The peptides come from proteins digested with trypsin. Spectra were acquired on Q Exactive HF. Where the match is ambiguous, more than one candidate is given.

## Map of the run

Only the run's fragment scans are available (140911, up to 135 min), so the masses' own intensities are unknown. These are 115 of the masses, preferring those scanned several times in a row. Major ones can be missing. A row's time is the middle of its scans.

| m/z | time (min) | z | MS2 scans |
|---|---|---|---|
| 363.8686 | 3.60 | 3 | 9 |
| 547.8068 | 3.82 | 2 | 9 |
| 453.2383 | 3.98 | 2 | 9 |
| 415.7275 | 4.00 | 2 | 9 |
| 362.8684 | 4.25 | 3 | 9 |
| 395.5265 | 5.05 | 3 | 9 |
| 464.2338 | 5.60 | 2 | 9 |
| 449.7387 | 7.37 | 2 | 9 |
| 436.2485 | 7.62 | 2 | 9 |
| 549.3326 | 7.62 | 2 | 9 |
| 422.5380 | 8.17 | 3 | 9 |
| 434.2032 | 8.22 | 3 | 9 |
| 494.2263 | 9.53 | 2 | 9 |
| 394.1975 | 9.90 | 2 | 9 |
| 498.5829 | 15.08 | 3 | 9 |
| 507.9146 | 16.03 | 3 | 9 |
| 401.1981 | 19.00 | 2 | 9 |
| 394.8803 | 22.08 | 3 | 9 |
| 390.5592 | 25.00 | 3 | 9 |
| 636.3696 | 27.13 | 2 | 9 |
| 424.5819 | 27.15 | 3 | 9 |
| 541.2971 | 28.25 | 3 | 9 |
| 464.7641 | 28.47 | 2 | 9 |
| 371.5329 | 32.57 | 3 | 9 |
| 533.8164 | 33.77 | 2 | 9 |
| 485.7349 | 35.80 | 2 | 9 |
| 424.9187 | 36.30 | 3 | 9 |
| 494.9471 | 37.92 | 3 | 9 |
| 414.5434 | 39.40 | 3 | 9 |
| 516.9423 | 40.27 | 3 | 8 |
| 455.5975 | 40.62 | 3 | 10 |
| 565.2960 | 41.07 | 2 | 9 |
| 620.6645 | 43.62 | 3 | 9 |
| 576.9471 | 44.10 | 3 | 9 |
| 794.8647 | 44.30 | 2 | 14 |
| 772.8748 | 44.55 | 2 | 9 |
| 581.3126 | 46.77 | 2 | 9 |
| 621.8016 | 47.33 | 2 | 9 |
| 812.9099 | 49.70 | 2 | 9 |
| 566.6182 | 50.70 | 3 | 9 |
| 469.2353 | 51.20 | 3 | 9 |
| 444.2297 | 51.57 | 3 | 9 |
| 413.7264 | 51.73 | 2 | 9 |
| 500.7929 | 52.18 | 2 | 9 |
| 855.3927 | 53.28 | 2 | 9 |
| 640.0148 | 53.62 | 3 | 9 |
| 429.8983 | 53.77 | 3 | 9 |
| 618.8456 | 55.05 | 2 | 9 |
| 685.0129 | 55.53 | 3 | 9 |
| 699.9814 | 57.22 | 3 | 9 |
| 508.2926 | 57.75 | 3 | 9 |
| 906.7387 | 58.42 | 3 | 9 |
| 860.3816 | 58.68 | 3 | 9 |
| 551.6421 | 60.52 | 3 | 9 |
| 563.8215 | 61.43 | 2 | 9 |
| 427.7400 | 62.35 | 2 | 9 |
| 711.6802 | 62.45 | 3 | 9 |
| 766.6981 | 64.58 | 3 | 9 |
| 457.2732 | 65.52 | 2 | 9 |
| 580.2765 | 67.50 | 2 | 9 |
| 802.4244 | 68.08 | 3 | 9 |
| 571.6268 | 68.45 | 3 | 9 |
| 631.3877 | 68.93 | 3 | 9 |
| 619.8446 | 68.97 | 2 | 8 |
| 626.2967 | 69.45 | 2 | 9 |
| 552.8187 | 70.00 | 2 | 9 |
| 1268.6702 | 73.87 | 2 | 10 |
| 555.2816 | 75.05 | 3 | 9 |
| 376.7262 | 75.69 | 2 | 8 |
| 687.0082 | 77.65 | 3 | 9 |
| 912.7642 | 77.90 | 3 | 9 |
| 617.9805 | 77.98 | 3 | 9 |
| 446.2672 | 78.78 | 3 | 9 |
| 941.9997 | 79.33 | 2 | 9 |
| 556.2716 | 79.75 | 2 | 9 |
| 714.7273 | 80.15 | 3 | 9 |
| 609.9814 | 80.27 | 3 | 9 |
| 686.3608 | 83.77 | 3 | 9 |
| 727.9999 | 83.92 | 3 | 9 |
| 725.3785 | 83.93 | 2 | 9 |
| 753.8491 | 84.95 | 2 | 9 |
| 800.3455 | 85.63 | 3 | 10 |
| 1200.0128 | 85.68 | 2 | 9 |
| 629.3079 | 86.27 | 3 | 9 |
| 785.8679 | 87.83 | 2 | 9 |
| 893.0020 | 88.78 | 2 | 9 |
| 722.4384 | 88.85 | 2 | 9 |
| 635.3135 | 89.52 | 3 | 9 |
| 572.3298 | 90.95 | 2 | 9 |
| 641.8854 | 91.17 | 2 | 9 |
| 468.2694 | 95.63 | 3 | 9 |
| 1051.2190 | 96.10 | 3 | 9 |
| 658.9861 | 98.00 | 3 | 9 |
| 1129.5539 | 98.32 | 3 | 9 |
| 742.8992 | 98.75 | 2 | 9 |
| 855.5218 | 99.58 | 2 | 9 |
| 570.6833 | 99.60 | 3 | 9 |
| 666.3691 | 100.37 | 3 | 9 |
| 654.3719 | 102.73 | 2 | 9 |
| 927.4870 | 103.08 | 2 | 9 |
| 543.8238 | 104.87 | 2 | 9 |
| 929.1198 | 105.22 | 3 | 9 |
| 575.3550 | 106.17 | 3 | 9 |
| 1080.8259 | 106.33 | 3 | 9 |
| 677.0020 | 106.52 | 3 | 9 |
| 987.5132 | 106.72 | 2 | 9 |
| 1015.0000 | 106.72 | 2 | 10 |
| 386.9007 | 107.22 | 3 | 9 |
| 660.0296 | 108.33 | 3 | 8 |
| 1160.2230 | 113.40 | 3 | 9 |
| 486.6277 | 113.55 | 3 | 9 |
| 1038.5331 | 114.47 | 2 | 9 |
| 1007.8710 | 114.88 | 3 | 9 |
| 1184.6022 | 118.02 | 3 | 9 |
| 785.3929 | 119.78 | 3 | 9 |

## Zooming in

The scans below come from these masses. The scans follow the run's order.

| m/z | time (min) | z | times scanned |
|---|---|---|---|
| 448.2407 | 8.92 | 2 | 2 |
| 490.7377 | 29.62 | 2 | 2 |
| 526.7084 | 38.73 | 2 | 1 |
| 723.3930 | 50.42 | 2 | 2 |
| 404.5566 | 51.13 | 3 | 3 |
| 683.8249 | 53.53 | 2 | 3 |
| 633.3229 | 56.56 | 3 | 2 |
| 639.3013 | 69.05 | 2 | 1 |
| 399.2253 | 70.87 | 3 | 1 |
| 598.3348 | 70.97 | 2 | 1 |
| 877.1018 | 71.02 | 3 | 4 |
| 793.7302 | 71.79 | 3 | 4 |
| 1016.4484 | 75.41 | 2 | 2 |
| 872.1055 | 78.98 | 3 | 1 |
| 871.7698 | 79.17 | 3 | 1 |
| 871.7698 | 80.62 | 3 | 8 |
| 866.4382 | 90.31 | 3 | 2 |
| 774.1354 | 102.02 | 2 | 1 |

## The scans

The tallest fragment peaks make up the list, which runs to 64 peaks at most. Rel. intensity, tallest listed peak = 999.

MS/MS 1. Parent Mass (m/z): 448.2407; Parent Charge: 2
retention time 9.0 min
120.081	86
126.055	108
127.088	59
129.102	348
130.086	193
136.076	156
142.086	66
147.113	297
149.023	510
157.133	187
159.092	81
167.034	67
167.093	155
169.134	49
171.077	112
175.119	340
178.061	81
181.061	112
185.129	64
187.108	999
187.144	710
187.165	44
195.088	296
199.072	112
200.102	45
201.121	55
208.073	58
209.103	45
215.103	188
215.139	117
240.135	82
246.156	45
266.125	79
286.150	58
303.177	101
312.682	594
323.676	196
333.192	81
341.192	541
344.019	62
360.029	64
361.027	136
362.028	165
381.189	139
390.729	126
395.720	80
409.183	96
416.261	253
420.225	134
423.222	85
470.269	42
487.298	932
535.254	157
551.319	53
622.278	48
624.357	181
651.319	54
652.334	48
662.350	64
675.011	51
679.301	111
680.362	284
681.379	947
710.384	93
Labelled peaks:
  175.119 y1
  303.177 y2
  416.261 y3
  487.298 y4
  624.357 y5
  312.682 y5^2
  681.379 y6
  341.192 y6^2
  390.729 y7^2
  215.103 b2
  409.183 b4
  286.150 y2-17
  470.269 y4-17
  187.108 a2
  381.189 a4
  157.133 int. AL-28
  167.093 int. GH-28
  185.129 int. AL
  195.088 int. GH
  209.103 int. HA
  266.125 int. GHA
Interpretation: DVGHALQR, 99%

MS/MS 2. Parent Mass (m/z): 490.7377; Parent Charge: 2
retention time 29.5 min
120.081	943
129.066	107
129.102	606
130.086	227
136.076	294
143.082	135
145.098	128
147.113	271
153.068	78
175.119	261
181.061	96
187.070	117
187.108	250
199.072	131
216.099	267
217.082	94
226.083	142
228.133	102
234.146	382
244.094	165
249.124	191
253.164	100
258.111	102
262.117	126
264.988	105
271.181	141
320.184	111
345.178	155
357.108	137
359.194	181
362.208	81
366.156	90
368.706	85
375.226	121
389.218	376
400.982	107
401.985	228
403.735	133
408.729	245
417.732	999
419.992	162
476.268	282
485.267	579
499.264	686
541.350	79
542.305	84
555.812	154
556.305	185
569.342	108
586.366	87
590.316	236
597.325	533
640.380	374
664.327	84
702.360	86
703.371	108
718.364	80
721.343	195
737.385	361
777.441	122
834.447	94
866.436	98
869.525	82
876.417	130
Labelled peaks:
  147.113 y1
  234.146 y2
  476.268 y4
  590.316 y5
  737.385 y6
  866.436 y7
  244.094 b2
  129.102 y1-18
  130.086 y1-17
  345.178 y3-18
  226.083 b2-18
  216.099 a2
  120.081 F immonium
Interpretation: NEFNLESK, 95%

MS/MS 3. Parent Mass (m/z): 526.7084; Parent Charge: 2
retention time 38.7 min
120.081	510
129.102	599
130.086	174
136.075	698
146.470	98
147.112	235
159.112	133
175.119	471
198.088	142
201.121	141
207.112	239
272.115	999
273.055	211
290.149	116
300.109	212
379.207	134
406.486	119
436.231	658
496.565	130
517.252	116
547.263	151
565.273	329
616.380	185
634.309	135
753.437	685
Labelled peaks: nothing assigned
Interpretation: no peptide assigned

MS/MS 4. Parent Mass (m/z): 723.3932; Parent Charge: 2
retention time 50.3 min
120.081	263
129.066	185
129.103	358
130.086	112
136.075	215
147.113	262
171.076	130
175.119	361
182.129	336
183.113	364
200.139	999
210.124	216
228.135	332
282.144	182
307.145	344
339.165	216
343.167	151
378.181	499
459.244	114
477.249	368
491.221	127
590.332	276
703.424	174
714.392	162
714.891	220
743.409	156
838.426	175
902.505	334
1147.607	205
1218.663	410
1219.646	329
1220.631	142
Labelled peaks:
  147.113 y1
  307.145 y2
  378.181 y3
  477.249 y4
  590.332 y5
  703.424 y6
  902.505 y8
  1147.607 y11
  1218.663 y12
  228.135 b2
  129.103 y1-18
  130.086 y1-17
  210.124 b2-18
  282.144 b3-17
  339.165 b4-17
  838.426 b9-18
  200.139 a2
  714.392 precursor-18^2
  714.891 precursor-17^2
  129.066 int. AG
Interpretation: QVAGSTAQLLVAC[+57.0215]K, 99%

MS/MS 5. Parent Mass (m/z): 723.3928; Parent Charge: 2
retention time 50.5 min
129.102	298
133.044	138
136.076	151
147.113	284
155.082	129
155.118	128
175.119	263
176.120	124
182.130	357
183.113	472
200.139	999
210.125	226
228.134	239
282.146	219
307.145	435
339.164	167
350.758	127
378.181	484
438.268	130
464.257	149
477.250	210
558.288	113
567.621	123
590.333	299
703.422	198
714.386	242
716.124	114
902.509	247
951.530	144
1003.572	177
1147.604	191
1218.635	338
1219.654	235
The same precursor as scan 4 and at about the same time. Recurring here: scan 4's y1, y2, y3, y4, y5, y6, y8 and y11.
Labelled peaks:
  147.113 y1
  307.145 y2
  378.181 y3
  477.250 y4
  590.333 y5
  703.422 y6
  902.509 y8
  1003.572 y9
  1147.604 y11
  1218.635 y12
  228.134 b2
  129.102 y1-18
  210.125 b2-18
  282.146 b3-17
  339.164 b4-17
  951.530 b10-18
  200.139 a2
  714.386 precursor-18^2
  133.044 C(cam) immonium
Interpretation: QVAGSTAQLLVAC[+57.0215]K, 99%

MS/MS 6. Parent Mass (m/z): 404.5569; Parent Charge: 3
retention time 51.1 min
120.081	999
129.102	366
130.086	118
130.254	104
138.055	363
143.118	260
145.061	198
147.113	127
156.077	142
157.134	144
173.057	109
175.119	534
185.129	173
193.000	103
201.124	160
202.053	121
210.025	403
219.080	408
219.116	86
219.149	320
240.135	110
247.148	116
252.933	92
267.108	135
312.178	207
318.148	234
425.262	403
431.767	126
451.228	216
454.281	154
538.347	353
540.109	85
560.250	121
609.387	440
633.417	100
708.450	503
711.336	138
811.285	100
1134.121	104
Labelled peaks:
  175.119 y1
  312.178 y2
  425.262 y3
  538.347 y4
  609.387 y5
  708.450 y6
  173.057 b2
  145.061 a2
  318.148 int. AM[+15.9949]V
Interpretation: DGLAM[+15.9949]VAIIHR, 99%

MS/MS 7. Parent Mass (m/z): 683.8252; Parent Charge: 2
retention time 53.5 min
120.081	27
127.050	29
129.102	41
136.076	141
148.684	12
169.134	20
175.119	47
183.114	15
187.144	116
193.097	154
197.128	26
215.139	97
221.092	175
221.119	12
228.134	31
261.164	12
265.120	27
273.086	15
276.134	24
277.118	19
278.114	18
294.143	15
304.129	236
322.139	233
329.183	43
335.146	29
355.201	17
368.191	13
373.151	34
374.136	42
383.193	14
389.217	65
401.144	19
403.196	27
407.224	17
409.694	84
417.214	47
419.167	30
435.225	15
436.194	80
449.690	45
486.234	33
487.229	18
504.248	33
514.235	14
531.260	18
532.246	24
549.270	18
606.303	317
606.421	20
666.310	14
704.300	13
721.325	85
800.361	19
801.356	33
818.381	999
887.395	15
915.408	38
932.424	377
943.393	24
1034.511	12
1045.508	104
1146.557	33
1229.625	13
Labelled peaks:
  175.119 y1
  606.303 y5
  721.325 y6
  818.381 y7
  409.694 y7^2
  932.424 y8
  1045.508 y9
  1146.557 y10
  221.092 b2
  322.139 b3
  435.225 b4
  549.270 b5
  704.300 y6-17
  801.356 y7-17
  304.129 b3-18
  417.214 b4-18
  531.260 b5-18
  193.097 a2
  294.143 a3
  187.144 int. TL-28
  197.128 int. TL-18
  215.139 int. TL
  228.134 int. LN
  265.120 int. YT
  329.183 int. TLN
  136.076 Y immonium
Interpretation: GYTLNPDNITCR, 99%

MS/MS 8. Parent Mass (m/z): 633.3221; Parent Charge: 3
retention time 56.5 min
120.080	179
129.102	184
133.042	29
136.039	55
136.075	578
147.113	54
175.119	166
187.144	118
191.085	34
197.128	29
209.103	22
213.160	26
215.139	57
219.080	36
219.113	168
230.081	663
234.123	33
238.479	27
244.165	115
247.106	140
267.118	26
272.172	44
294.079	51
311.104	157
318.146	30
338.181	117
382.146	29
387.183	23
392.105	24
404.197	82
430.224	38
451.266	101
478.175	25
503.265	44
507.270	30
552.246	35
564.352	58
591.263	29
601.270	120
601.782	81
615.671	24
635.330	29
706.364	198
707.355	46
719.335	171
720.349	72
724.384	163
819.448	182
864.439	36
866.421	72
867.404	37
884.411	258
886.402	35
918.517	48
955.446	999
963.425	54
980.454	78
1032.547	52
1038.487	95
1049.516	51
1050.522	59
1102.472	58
Labelled peaks:
  147.113 y1
  244.165 y2
  404.197 y3
  503.265 y4
  719.335 y6
  866.421 y7
  980.454 y8
  507.270 b5
  635.330 b7
  706.364 b8
  819.448 b9
  918.517 b10
  1032.547 b11
  129.102 y1-18
  963.425 y8-17
  120.080 F immonium
  133.042 C(cam) immonium
Interpretation: VQAHAGAALVNFSEVC[+57.0215]PK, 99%
Likely interfering peptide: YM[+15.9949]AC[+57.0215]C[+57.0215]LLYR, 2+, precursor 633.28. Ions: y1 175.119, b2 311.104, y2 338.181, b3 382.146, y3 451.266, y4 564.352, y5 724.384, y6 884.411, y7 955.446

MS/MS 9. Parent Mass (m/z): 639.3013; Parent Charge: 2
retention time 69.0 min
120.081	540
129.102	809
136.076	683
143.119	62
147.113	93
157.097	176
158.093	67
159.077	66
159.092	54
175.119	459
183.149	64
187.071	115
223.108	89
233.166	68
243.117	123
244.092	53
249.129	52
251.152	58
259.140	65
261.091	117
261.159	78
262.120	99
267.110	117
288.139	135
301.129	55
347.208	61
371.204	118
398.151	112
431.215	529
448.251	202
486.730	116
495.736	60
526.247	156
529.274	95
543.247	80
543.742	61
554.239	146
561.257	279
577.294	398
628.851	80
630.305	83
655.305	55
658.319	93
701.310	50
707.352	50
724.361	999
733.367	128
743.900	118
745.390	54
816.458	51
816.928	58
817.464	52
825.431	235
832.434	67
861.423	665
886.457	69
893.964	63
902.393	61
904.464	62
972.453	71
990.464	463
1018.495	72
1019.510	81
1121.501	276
Labelled peaks:
  175.119 y1
  347.208 y3
  448.251 y4
  577.294 y5
  724.361 y6
  861.423 y7
  431.215 y7^2
  990.464 y8
  495.736 y8^2
  1121.501 y9
  561.257 y9^2
  157.097 b2
  288.139 b3
  554.239 b5
  701.310 b6
  158.093 y1-17
  259.140 y2-17
  972.453 y8-18
  486.730 y8-18^2
  129.102 a2
  526.247 a5
  261.091 int. ME
  267.110 int. EH
  398.151 int. MEH
  120.081 F immonium
Interpretation: GVMEHFETATR, 99%

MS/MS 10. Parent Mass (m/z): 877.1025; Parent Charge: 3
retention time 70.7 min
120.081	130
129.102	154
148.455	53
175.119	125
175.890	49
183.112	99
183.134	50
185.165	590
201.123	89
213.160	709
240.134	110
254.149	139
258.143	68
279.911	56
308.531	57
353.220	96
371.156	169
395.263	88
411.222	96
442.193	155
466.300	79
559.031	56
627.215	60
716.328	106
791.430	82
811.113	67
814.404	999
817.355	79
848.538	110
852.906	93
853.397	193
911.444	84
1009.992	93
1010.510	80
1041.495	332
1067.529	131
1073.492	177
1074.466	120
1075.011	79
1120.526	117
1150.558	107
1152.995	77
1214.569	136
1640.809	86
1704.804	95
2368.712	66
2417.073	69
Labelled peaks:
  411.222 y3
  911.444 y7
  1010.510 y8
  1067.529 y9
  1214.569 y10
  1704.804 y14
  852.906 y14^2
  1073.492 y19^2
  213.160 b2
  129.102 y1-18
  1041.495 y19-64^2
  395.263 b4-18
  466.300 b5-18
  185.165 a2
  371.156 int. PSAD
  442.193 int. PSADA
  120.081 F immonium
Interpretation: VIISAPSADAPM[+15.9949]FVM[+15.9949]GVNEEKYTK, 90%

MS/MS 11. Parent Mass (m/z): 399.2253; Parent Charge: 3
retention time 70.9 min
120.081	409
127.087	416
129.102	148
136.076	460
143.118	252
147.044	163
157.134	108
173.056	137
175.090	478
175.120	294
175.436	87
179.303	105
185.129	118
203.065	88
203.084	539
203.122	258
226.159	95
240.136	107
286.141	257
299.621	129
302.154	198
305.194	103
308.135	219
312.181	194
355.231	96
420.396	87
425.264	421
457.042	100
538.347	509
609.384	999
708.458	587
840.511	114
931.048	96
Relative to scan 6, the neutral mass is about 15.99 Da lighter. Shared peaks include scan 6's b2, y1, y2, y3, y4, y5 and y6.
Labelled peaks:
  175.120 y1
  312.181 y2
  425.264 y3
  538.347 y4
  609.384 y5
  305.194 y5^2
  708.458 y6
  173.056 b2
  286.141 b3
  157.134 int. LA-28
  175.090 int. AM-28
  185.129 int. LA
  203.084 int. AM
  302.154 int. AMV
Interpretation: DGLAMVAIIHR, 99%

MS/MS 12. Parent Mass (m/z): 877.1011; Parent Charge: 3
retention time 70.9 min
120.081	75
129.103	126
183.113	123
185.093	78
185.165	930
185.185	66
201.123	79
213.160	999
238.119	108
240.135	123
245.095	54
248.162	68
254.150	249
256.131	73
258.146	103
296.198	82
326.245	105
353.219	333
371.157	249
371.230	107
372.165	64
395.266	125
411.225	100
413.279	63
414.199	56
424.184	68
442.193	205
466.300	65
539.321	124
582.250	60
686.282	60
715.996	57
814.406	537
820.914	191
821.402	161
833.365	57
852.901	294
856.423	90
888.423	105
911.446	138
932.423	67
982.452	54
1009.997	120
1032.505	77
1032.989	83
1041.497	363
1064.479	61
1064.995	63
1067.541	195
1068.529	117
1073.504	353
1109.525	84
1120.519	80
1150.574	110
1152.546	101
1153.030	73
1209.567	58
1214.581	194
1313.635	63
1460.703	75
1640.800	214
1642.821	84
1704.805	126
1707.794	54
The same precursor as scan 10 and at about the same time. The peaks in common include scan 10's b2, y3, y7, y9, y10, y14, y14^2 and y19^2.
Labelled peaks:
  248.162 y2
  411.225 y3
  539.321 y4
  911.446 y7
  1067.541 y9
  1214.581 y10
  1313.635 y11
  1460.703 y12
  1704.805 y14
  852.901 y14^2
  888.423 y15^2
  1073.504 y19^2
  1152.546 y21^2
  213.160 b2
  326.245 b3
  413.279 b4
  129.103 y1-18
  1150.574 y10-64
  1640.800 y14-64
  856.423 y15-64^2
  1041.497 y19-64^2
  1064.479 y19-18^2
  1064.995 y19-17^2
  395.266 b4-18
  466.300 b5-18
  185.165 a2
  183.113 int. IS-18
  185.093 int. PS
  201.123 int. IS
  238.119 int. SAP-18
  240.135 int. EK-18
  245.095 int. PM[+15.9949]
  256.131 int. SAP
  258.146 int. EK
  371.157 int. PSAD
  442.193 int. PSADA
  120.081 F immonium
Interpretation: VIISAPSADAPM[+15.9949]FVM[+15.9949]GVNEEKYTK, 99%

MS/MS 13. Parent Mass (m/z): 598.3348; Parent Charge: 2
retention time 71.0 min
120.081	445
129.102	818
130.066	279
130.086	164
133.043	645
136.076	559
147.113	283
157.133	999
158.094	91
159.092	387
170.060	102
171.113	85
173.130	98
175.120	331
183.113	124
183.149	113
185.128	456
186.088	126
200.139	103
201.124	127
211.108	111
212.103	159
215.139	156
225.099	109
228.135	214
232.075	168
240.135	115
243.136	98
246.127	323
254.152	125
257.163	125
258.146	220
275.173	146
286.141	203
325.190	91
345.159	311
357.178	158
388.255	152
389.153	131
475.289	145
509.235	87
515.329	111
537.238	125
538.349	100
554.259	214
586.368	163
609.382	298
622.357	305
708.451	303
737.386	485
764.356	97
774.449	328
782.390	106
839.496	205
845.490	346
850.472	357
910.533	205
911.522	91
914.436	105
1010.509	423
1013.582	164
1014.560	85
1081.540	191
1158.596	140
Same neutral mass as scan 11, at another charge and at about the same time. The peaks in common include scan 11's b3, y1, y4, y5 and y6.
Labelled peaks:
  175.120 y1
  538.349 y4
  609.382 y5
  708.451 y6
  839.496 y7
  910.533 y8
  286.141 b3
  357.178 b4
  158.094 y1-17
  258.146 a3
Interpretation: DGLAMVAIIHR, 90%
Likely interfering peptide: IAC[+57.0215]LDFSLQK, 2+, precursor 597.81. Ions: y1 147.113, b2 185.128, y2 275.173, b3 345.159, y3 388.255, y4 475.289, y5 622.357, y6 737.386, y7 850.472, y8 1010.509, y9 1081.540

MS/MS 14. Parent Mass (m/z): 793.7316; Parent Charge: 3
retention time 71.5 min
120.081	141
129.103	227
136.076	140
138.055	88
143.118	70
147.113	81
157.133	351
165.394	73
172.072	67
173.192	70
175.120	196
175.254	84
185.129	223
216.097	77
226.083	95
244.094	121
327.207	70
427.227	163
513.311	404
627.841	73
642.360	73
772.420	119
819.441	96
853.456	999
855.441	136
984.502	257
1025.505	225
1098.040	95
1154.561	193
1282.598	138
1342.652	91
Labelled peaks:
  175.120 y1
  513.311 y4
  642.360 y5
  853.456 y7
  427.227 y7^2
  1025.505 y9
  1154.561 y10
  1282.598 y11
  1098.040 y19^2
  185.129 b2
  984.502 b9
  157.133 a2
  216.097 int. NE-28
  226.083 int. NE-18
  244.094 int. NE
Interpretation: ALNEDAEKLIQEGDPNEPQLR, 90%

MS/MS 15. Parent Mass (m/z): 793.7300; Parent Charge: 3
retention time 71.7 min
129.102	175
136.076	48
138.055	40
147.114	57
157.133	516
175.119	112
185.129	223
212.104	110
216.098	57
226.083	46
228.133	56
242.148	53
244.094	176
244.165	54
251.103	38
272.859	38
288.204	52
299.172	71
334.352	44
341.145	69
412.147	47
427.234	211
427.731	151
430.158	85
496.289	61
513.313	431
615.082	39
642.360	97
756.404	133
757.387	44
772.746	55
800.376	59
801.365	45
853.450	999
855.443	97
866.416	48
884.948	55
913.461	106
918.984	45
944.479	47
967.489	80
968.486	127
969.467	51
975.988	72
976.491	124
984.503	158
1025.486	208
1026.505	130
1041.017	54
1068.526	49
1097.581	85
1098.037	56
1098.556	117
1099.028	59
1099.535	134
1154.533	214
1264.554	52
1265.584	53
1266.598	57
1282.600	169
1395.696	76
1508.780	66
Same precursor as scan 14 and at about the same time. The peaks in common include scan 14's y1, y4, y5, y7, y7^2, y9, y11 and y19^2.
Labelled peaks:
  175.119 y1
  288.204 y2
  513.313 y4
  642.360 y5
  756.404 y6
  853.450 y7
  427.234 y7^2
  968.486 y8
  1025.486 y9
  1154.533 y10
  1282.600 y11
  1395.696 y12
  1508.780 y13
  918.984 y16^2
  976.491 y17^2
  1041.017 y18^2
  1098.037 y19^2
  185.129 b2
  299.172 b3
  984.503 b9
  1097.581 b10
  496.289 y4-17
  1265.584 y11-17
  967.489 b9-17
  157.133 a2
  212.104 int. PN
  216.098 int. NE-28
  226.083 int. NE-18
  228.133 int. LN
  244.094 int. NE
  341.145 int. PNE
  430.158 int. NEDA
  1266.598 y11-17 13C
Interpretation: ALNEDAEKLIQEGDPNEPQLR, 99%

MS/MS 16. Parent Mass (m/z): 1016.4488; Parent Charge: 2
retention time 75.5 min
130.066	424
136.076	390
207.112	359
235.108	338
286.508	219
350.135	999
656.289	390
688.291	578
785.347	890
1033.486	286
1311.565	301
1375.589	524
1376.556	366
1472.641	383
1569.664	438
Labelled peaks:
  1375.589 y11
  688.291 y11^2
  1472.641 y12
  1569.664 y13
  785.347 y13^2
  235.108 b2
  350.135 b3
  656.289 y11-64^2
  207.112 a2
  136.076 Y immonium
Interpretation: SFDIPPPPM[+15.9949]EESSEYYK, 90%

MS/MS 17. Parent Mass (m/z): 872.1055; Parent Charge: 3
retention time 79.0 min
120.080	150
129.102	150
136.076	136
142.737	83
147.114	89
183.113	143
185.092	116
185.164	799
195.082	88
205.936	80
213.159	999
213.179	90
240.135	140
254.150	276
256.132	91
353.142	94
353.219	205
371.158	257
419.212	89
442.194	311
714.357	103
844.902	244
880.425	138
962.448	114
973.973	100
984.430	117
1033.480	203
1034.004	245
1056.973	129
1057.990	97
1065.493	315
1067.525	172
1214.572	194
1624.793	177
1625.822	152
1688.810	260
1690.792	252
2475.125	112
Labelled peaks:
  147.114 y1
  1067.525 y9
  1214.572 y10
  1688.810 y14
  844.902 y14^2
  880.425 y15^2
  1065.493 y19^2
  213.159 b2
  129.102 y1-18
  1624.793 y14-64
  1056.973 y19-17^2
  185.164 a2
  185.092 int. PS
  371.158 int. PSAD
  442.194 int. PSADA
  120.080 F immonium
  136.076 Y immonium
Interpretation: VIISAPSADAPMFVM[+15.9949]GVNEEKYTK with an M+1 precursor, 90%

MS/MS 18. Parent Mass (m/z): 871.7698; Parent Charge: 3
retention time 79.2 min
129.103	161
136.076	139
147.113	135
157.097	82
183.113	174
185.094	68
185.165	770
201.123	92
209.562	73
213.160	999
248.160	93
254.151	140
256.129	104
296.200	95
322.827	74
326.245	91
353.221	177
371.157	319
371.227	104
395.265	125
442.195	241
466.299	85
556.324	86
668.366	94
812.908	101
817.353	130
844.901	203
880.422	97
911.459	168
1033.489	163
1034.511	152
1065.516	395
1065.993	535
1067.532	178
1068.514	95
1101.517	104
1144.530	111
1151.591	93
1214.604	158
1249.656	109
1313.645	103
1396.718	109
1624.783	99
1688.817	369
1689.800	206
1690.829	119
Against scan 12, this peptide measures about 15.99 Da lighter. Recurring here: scan 12's b2, b3, y2, y7, y9 and y11. Shifted by that mass, divided by the ion's charge: scan 12's y14 to 1688.817, y14^2 to 844.901, y15^2 to 880.422, y19^2 to 1065.516, y21^2 to 1144.530.
Labelled peaks:
  147.113 y1
  248.160 y2
  668.366 y5
  911.459 y7
  1067.532 y9
  1313.645 y11
  1688.817 y14
  844.901 y14^2
  880.422 y15^2
  1065.516 y19^2
  1144.530 y21^2
  213.160 b2
  326.245 b3
  129.103 y1-18
  1396.718 y12-64
  812.908 y14-64^2
  395.265 b4-18
  466.299 b5-18
  185.165 a2
  157.097 int. GV
  183.113 int. IS-18
  185.094 int. PS
  201.123 int. IS
  256.129 int. SAP
  371.157 int. PSAD
  442.195 int. PSADA
  136.076 Y immonium
Interpretation: VIISAPSADAPMFVM[+15.9949]GVNEEKYTK, 90%

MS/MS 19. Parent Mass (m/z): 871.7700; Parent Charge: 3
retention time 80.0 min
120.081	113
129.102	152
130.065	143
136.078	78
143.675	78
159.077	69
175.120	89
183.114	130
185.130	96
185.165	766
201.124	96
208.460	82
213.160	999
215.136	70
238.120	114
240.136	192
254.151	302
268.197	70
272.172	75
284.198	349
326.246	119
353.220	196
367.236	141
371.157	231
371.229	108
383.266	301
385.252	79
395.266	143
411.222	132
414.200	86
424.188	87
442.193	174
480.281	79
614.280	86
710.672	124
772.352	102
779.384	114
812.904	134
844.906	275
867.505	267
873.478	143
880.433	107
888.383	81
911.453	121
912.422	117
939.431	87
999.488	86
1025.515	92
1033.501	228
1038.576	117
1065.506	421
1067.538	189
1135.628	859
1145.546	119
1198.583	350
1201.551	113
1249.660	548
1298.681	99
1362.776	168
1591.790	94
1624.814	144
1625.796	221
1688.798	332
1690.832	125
Same precursor as scan 18. A modification may sit on another residue here, which would move the fragments between the two sites. The peaks in common include scan 18's b2, b3, y7, y9, y14, y14^2, y15^2 and y19^2.
Labelled peaks:
  411.222 y3
  911.453 y7
  1067.538 y9
  1198.583 y10
  1688.798 y14
  844.906 y14^2
  880.433 y15^2
  1065.506 y19^2
  213.160 b2
  326.246 b3
  129.102 y1-18
  779.384 y6-18
  1624.814 y14-64
  812.904 y14-64^2
  1033.501 y19-64^2
  395.266 b4-18
  185.165 a2
  371.157 int. PSAD
  442.193 int. PSADA
  120.081 F immonium
  136.078 Y immonium
Interpretation: VIISAPSADAPM[+15.9949]FVMGVNEEKYTK, 90%

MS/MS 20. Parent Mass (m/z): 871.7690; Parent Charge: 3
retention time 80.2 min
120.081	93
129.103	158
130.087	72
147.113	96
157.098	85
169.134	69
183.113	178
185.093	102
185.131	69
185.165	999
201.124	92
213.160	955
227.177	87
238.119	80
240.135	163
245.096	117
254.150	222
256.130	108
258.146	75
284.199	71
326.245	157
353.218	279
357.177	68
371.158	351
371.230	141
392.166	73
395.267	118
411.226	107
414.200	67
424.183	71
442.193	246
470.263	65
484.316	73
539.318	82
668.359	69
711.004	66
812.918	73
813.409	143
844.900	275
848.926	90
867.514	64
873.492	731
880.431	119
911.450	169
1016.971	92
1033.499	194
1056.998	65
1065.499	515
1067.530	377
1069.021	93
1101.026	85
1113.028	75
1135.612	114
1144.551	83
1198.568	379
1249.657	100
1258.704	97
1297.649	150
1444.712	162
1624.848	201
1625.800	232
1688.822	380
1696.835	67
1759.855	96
The same precursor as scan 18. A modification may sit on another residue here, which would move the fragments between the two sites. Shared peaks include that scan's y5, y7, y9, y14, y14^2, y15^2, y19^2 and y21^2.
Labelled peaks:
  147.113 y1
  411.226 y3
  539.318 y4
  668.359 y5
  911.450 y7
  1067.530 y9
  1198.568 y10
  1297.649 y11
  1444.712 y12
  1688.822 y14
  844.900 y14^2
  1759.855 y15
  880.431 y15^2
  1016.971 y18^2
  1065.499 y19^2
  1101.026 y20^2
  1144.551 y21^2
  213.160 b2
  326.245 b3
  484.316 b5
  129.103 y1-18
  130.087 y1-17
  1033.499 y19-64^2
  1056.998 y19-17^2
  1069.021 y20-64^2
  395.267 b4-18
  185.165 a2
  157.098 int. GV
  183.113 int. IS-18
  185.093 int. PS
  201.124 int. IS
  227.177 int. II
  238.119 int. SAP-18
  240.135 int. EK-18
  245.096 int. PM[+15.9949]
  256.130 int. SAP
  258.146 int. EK
  371.158 int. PSAD
  392.166 int. PM[+15.9949]F
  442.193 int. PSADA
  120.081 F immonium
Interpretation: VIISAPSADAPM[+15.9949]FVMGVNEEKYTK, 99%

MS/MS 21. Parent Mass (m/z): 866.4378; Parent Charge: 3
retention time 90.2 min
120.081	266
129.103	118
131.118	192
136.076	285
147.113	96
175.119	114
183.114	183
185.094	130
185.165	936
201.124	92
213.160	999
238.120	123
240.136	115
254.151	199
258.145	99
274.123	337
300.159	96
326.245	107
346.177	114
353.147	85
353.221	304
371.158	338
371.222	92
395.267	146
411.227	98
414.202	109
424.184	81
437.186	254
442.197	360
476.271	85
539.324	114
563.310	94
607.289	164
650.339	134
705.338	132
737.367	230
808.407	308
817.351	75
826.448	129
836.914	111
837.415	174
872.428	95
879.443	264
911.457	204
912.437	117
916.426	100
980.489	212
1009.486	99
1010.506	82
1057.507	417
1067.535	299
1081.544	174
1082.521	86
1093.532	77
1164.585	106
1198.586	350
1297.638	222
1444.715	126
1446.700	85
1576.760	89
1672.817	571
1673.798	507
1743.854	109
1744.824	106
Compared with scan 20, the neutral mass is about 15.99 Da lighter. Shared peaks include that scan's y1, y3, y4, y7, y9, y10, y11 and y12. Moved by the same mass, divided by the ion's charge: scan 20's y14 to 1672.817, y14^2 to 836.914, y15 to 1743.854, y15^2 to 872.428, y19^2 to 1057.507.
Labelled peaks:
  147.113 y1
  411.227 y3
  539.324 y4
  911.457 y7
  1010.506 y8
  1067.535 y9
  1198.586 y10
  1297.638 y11
  1444.715 y12
  1672.817 y14
  836.914 y14^2
  1743.854 y15
  872.428 y15^2
  1057.507 y19^2
  213.160 b2
  326.245 b3
  129.103 y1-18
  395.267 b4-18
  185.165 a2
  183.114 int. IS-18
  185.094 int. PS
  201.124 int. IS
  240.136 int. EK-18
  258.145 int. EK
  371.158 int. PSAD
  442.197 int. PSADA
  120.081 F immonium
  136.076 Y immonium
  837.415 y14^2 13C
Interpretation: VIISAPSADAPMFVMGVNEEKYTK, 99%
Likely interfering peptide: LC[+57.0215]YVALDFEQEM[+15.9949]TTAASSSSLEK, 3+, precursor 866.07. Ions: b2 274.123, b3 437.186, y4 476.271, y5 563.310, y6 650.339, y7 737.367, y8 808.407, y9 879.443, y10 980.489, y11 1081.544

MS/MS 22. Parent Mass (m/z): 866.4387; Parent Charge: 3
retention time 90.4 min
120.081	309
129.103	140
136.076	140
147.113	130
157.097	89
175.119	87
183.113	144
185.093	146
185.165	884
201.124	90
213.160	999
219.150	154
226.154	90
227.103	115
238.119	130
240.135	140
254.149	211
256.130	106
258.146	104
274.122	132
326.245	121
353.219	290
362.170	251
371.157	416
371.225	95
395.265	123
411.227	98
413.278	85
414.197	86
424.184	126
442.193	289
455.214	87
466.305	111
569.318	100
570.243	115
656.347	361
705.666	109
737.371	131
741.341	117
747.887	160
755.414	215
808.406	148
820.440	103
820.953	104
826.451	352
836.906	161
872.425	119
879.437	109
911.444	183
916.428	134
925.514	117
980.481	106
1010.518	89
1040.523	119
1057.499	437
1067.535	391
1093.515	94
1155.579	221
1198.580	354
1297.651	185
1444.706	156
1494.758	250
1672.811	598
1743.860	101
Same precursor as scan 21 and at about the same time. Recurring here: scan 21's y10, y11, y12, y14, y14^2, y15, y15^2 and y19^2.
Labelled peaks:
  147.113 y1
  411.227 y3
  911.444 y7
  1010.518 y8
  1067.535 y9
  1198.580 y10
  1297.651 y11
  1444.706 y12
  1672.811 y14
  836.906 y14^2
  1743.860 y15
  872.425 y15^2
  1057.499 y19^2
  213.160 b2
  326.245 b3
  413.278 b4
  925.514 b10
  129.103 y1-18
  395.265 b4-18
  466.305 b5-18
  185.165 a2
  157.097 int. GV
  183.113 int. IS-18
  185.093 int. PS
  201.124 int. IS
  238.119 int. SAP-18
  240.135 int. EK-18
  256.130 int. SAP
  258.146 int. EK
  371.157 int. PSAD
  442.193 int. PSADA
  120.081 F immonium
  136.076 Y immonium
Interpretation: VIISAPSADAPMFVMGVNEEKYTK, 99%

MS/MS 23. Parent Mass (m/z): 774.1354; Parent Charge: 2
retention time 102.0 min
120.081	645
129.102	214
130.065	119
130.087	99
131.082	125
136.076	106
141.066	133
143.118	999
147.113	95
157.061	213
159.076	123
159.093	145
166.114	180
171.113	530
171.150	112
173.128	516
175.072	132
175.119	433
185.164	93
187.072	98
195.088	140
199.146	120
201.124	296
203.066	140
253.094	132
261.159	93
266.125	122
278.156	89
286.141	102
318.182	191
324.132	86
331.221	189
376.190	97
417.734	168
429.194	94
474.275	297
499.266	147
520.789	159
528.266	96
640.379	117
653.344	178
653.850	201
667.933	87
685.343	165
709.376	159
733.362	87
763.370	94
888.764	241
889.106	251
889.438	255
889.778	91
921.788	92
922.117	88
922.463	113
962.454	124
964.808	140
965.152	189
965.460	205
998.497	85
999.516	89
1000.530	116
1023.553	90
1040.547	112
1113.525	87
Labelled peaks: nothing assigned
Interpretation: unassigned

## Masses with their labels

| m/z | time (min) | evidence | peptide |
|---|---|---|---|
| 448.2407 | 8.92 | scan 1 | DVGHALQR |
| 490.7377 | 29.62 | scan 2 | NEFNLESK |
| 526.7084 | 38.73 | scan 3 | not assigned |
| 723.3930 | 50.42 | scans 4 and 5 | QVAGSTAQLLVAC[+57.0215]K |
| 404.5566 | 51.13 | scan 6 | DGLAM[+15.9949]VAIIHR |
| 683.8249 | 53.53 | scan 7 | GYTLNPDNITCR |
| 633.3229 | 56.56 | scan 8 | VQAHAGAALVNFSEVC[+57.0215]PK |
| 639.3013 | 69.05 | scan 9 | GVMEHFETATR |
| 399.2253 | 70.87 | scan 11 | DGLAMVAIIHR |
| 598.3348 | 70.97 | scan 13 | DGLAMVAIIHR |
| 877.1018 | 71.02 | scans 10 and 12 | VIISAPSADAPM[+15.9949]FVM[+15.9949]GVNEEKYTK |
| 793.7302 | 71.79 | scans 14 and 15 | ALNEDAEKLIQEGDPNEPQLR |
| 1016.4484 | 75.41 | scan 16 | SFDIPPPPM[+15.9949]EESSEYYK |
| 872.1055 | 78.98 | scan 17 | VIISAPSADAPMFVM[+15.9949]GVNEEKYTK with an M+1 precursor |
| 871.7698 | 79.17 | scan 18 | VIISAPSADAPMFVM[+15.9949]GVNEEKYTK |
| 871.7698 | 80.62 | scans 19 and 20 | VIISAPSADAPM[+15.9949]FVMGVNEEKYTK |
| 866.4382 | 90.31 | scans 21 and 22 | VIISAPSADAPMFVMGVNEEKYTK |
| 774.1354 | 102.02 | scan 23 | not assigned |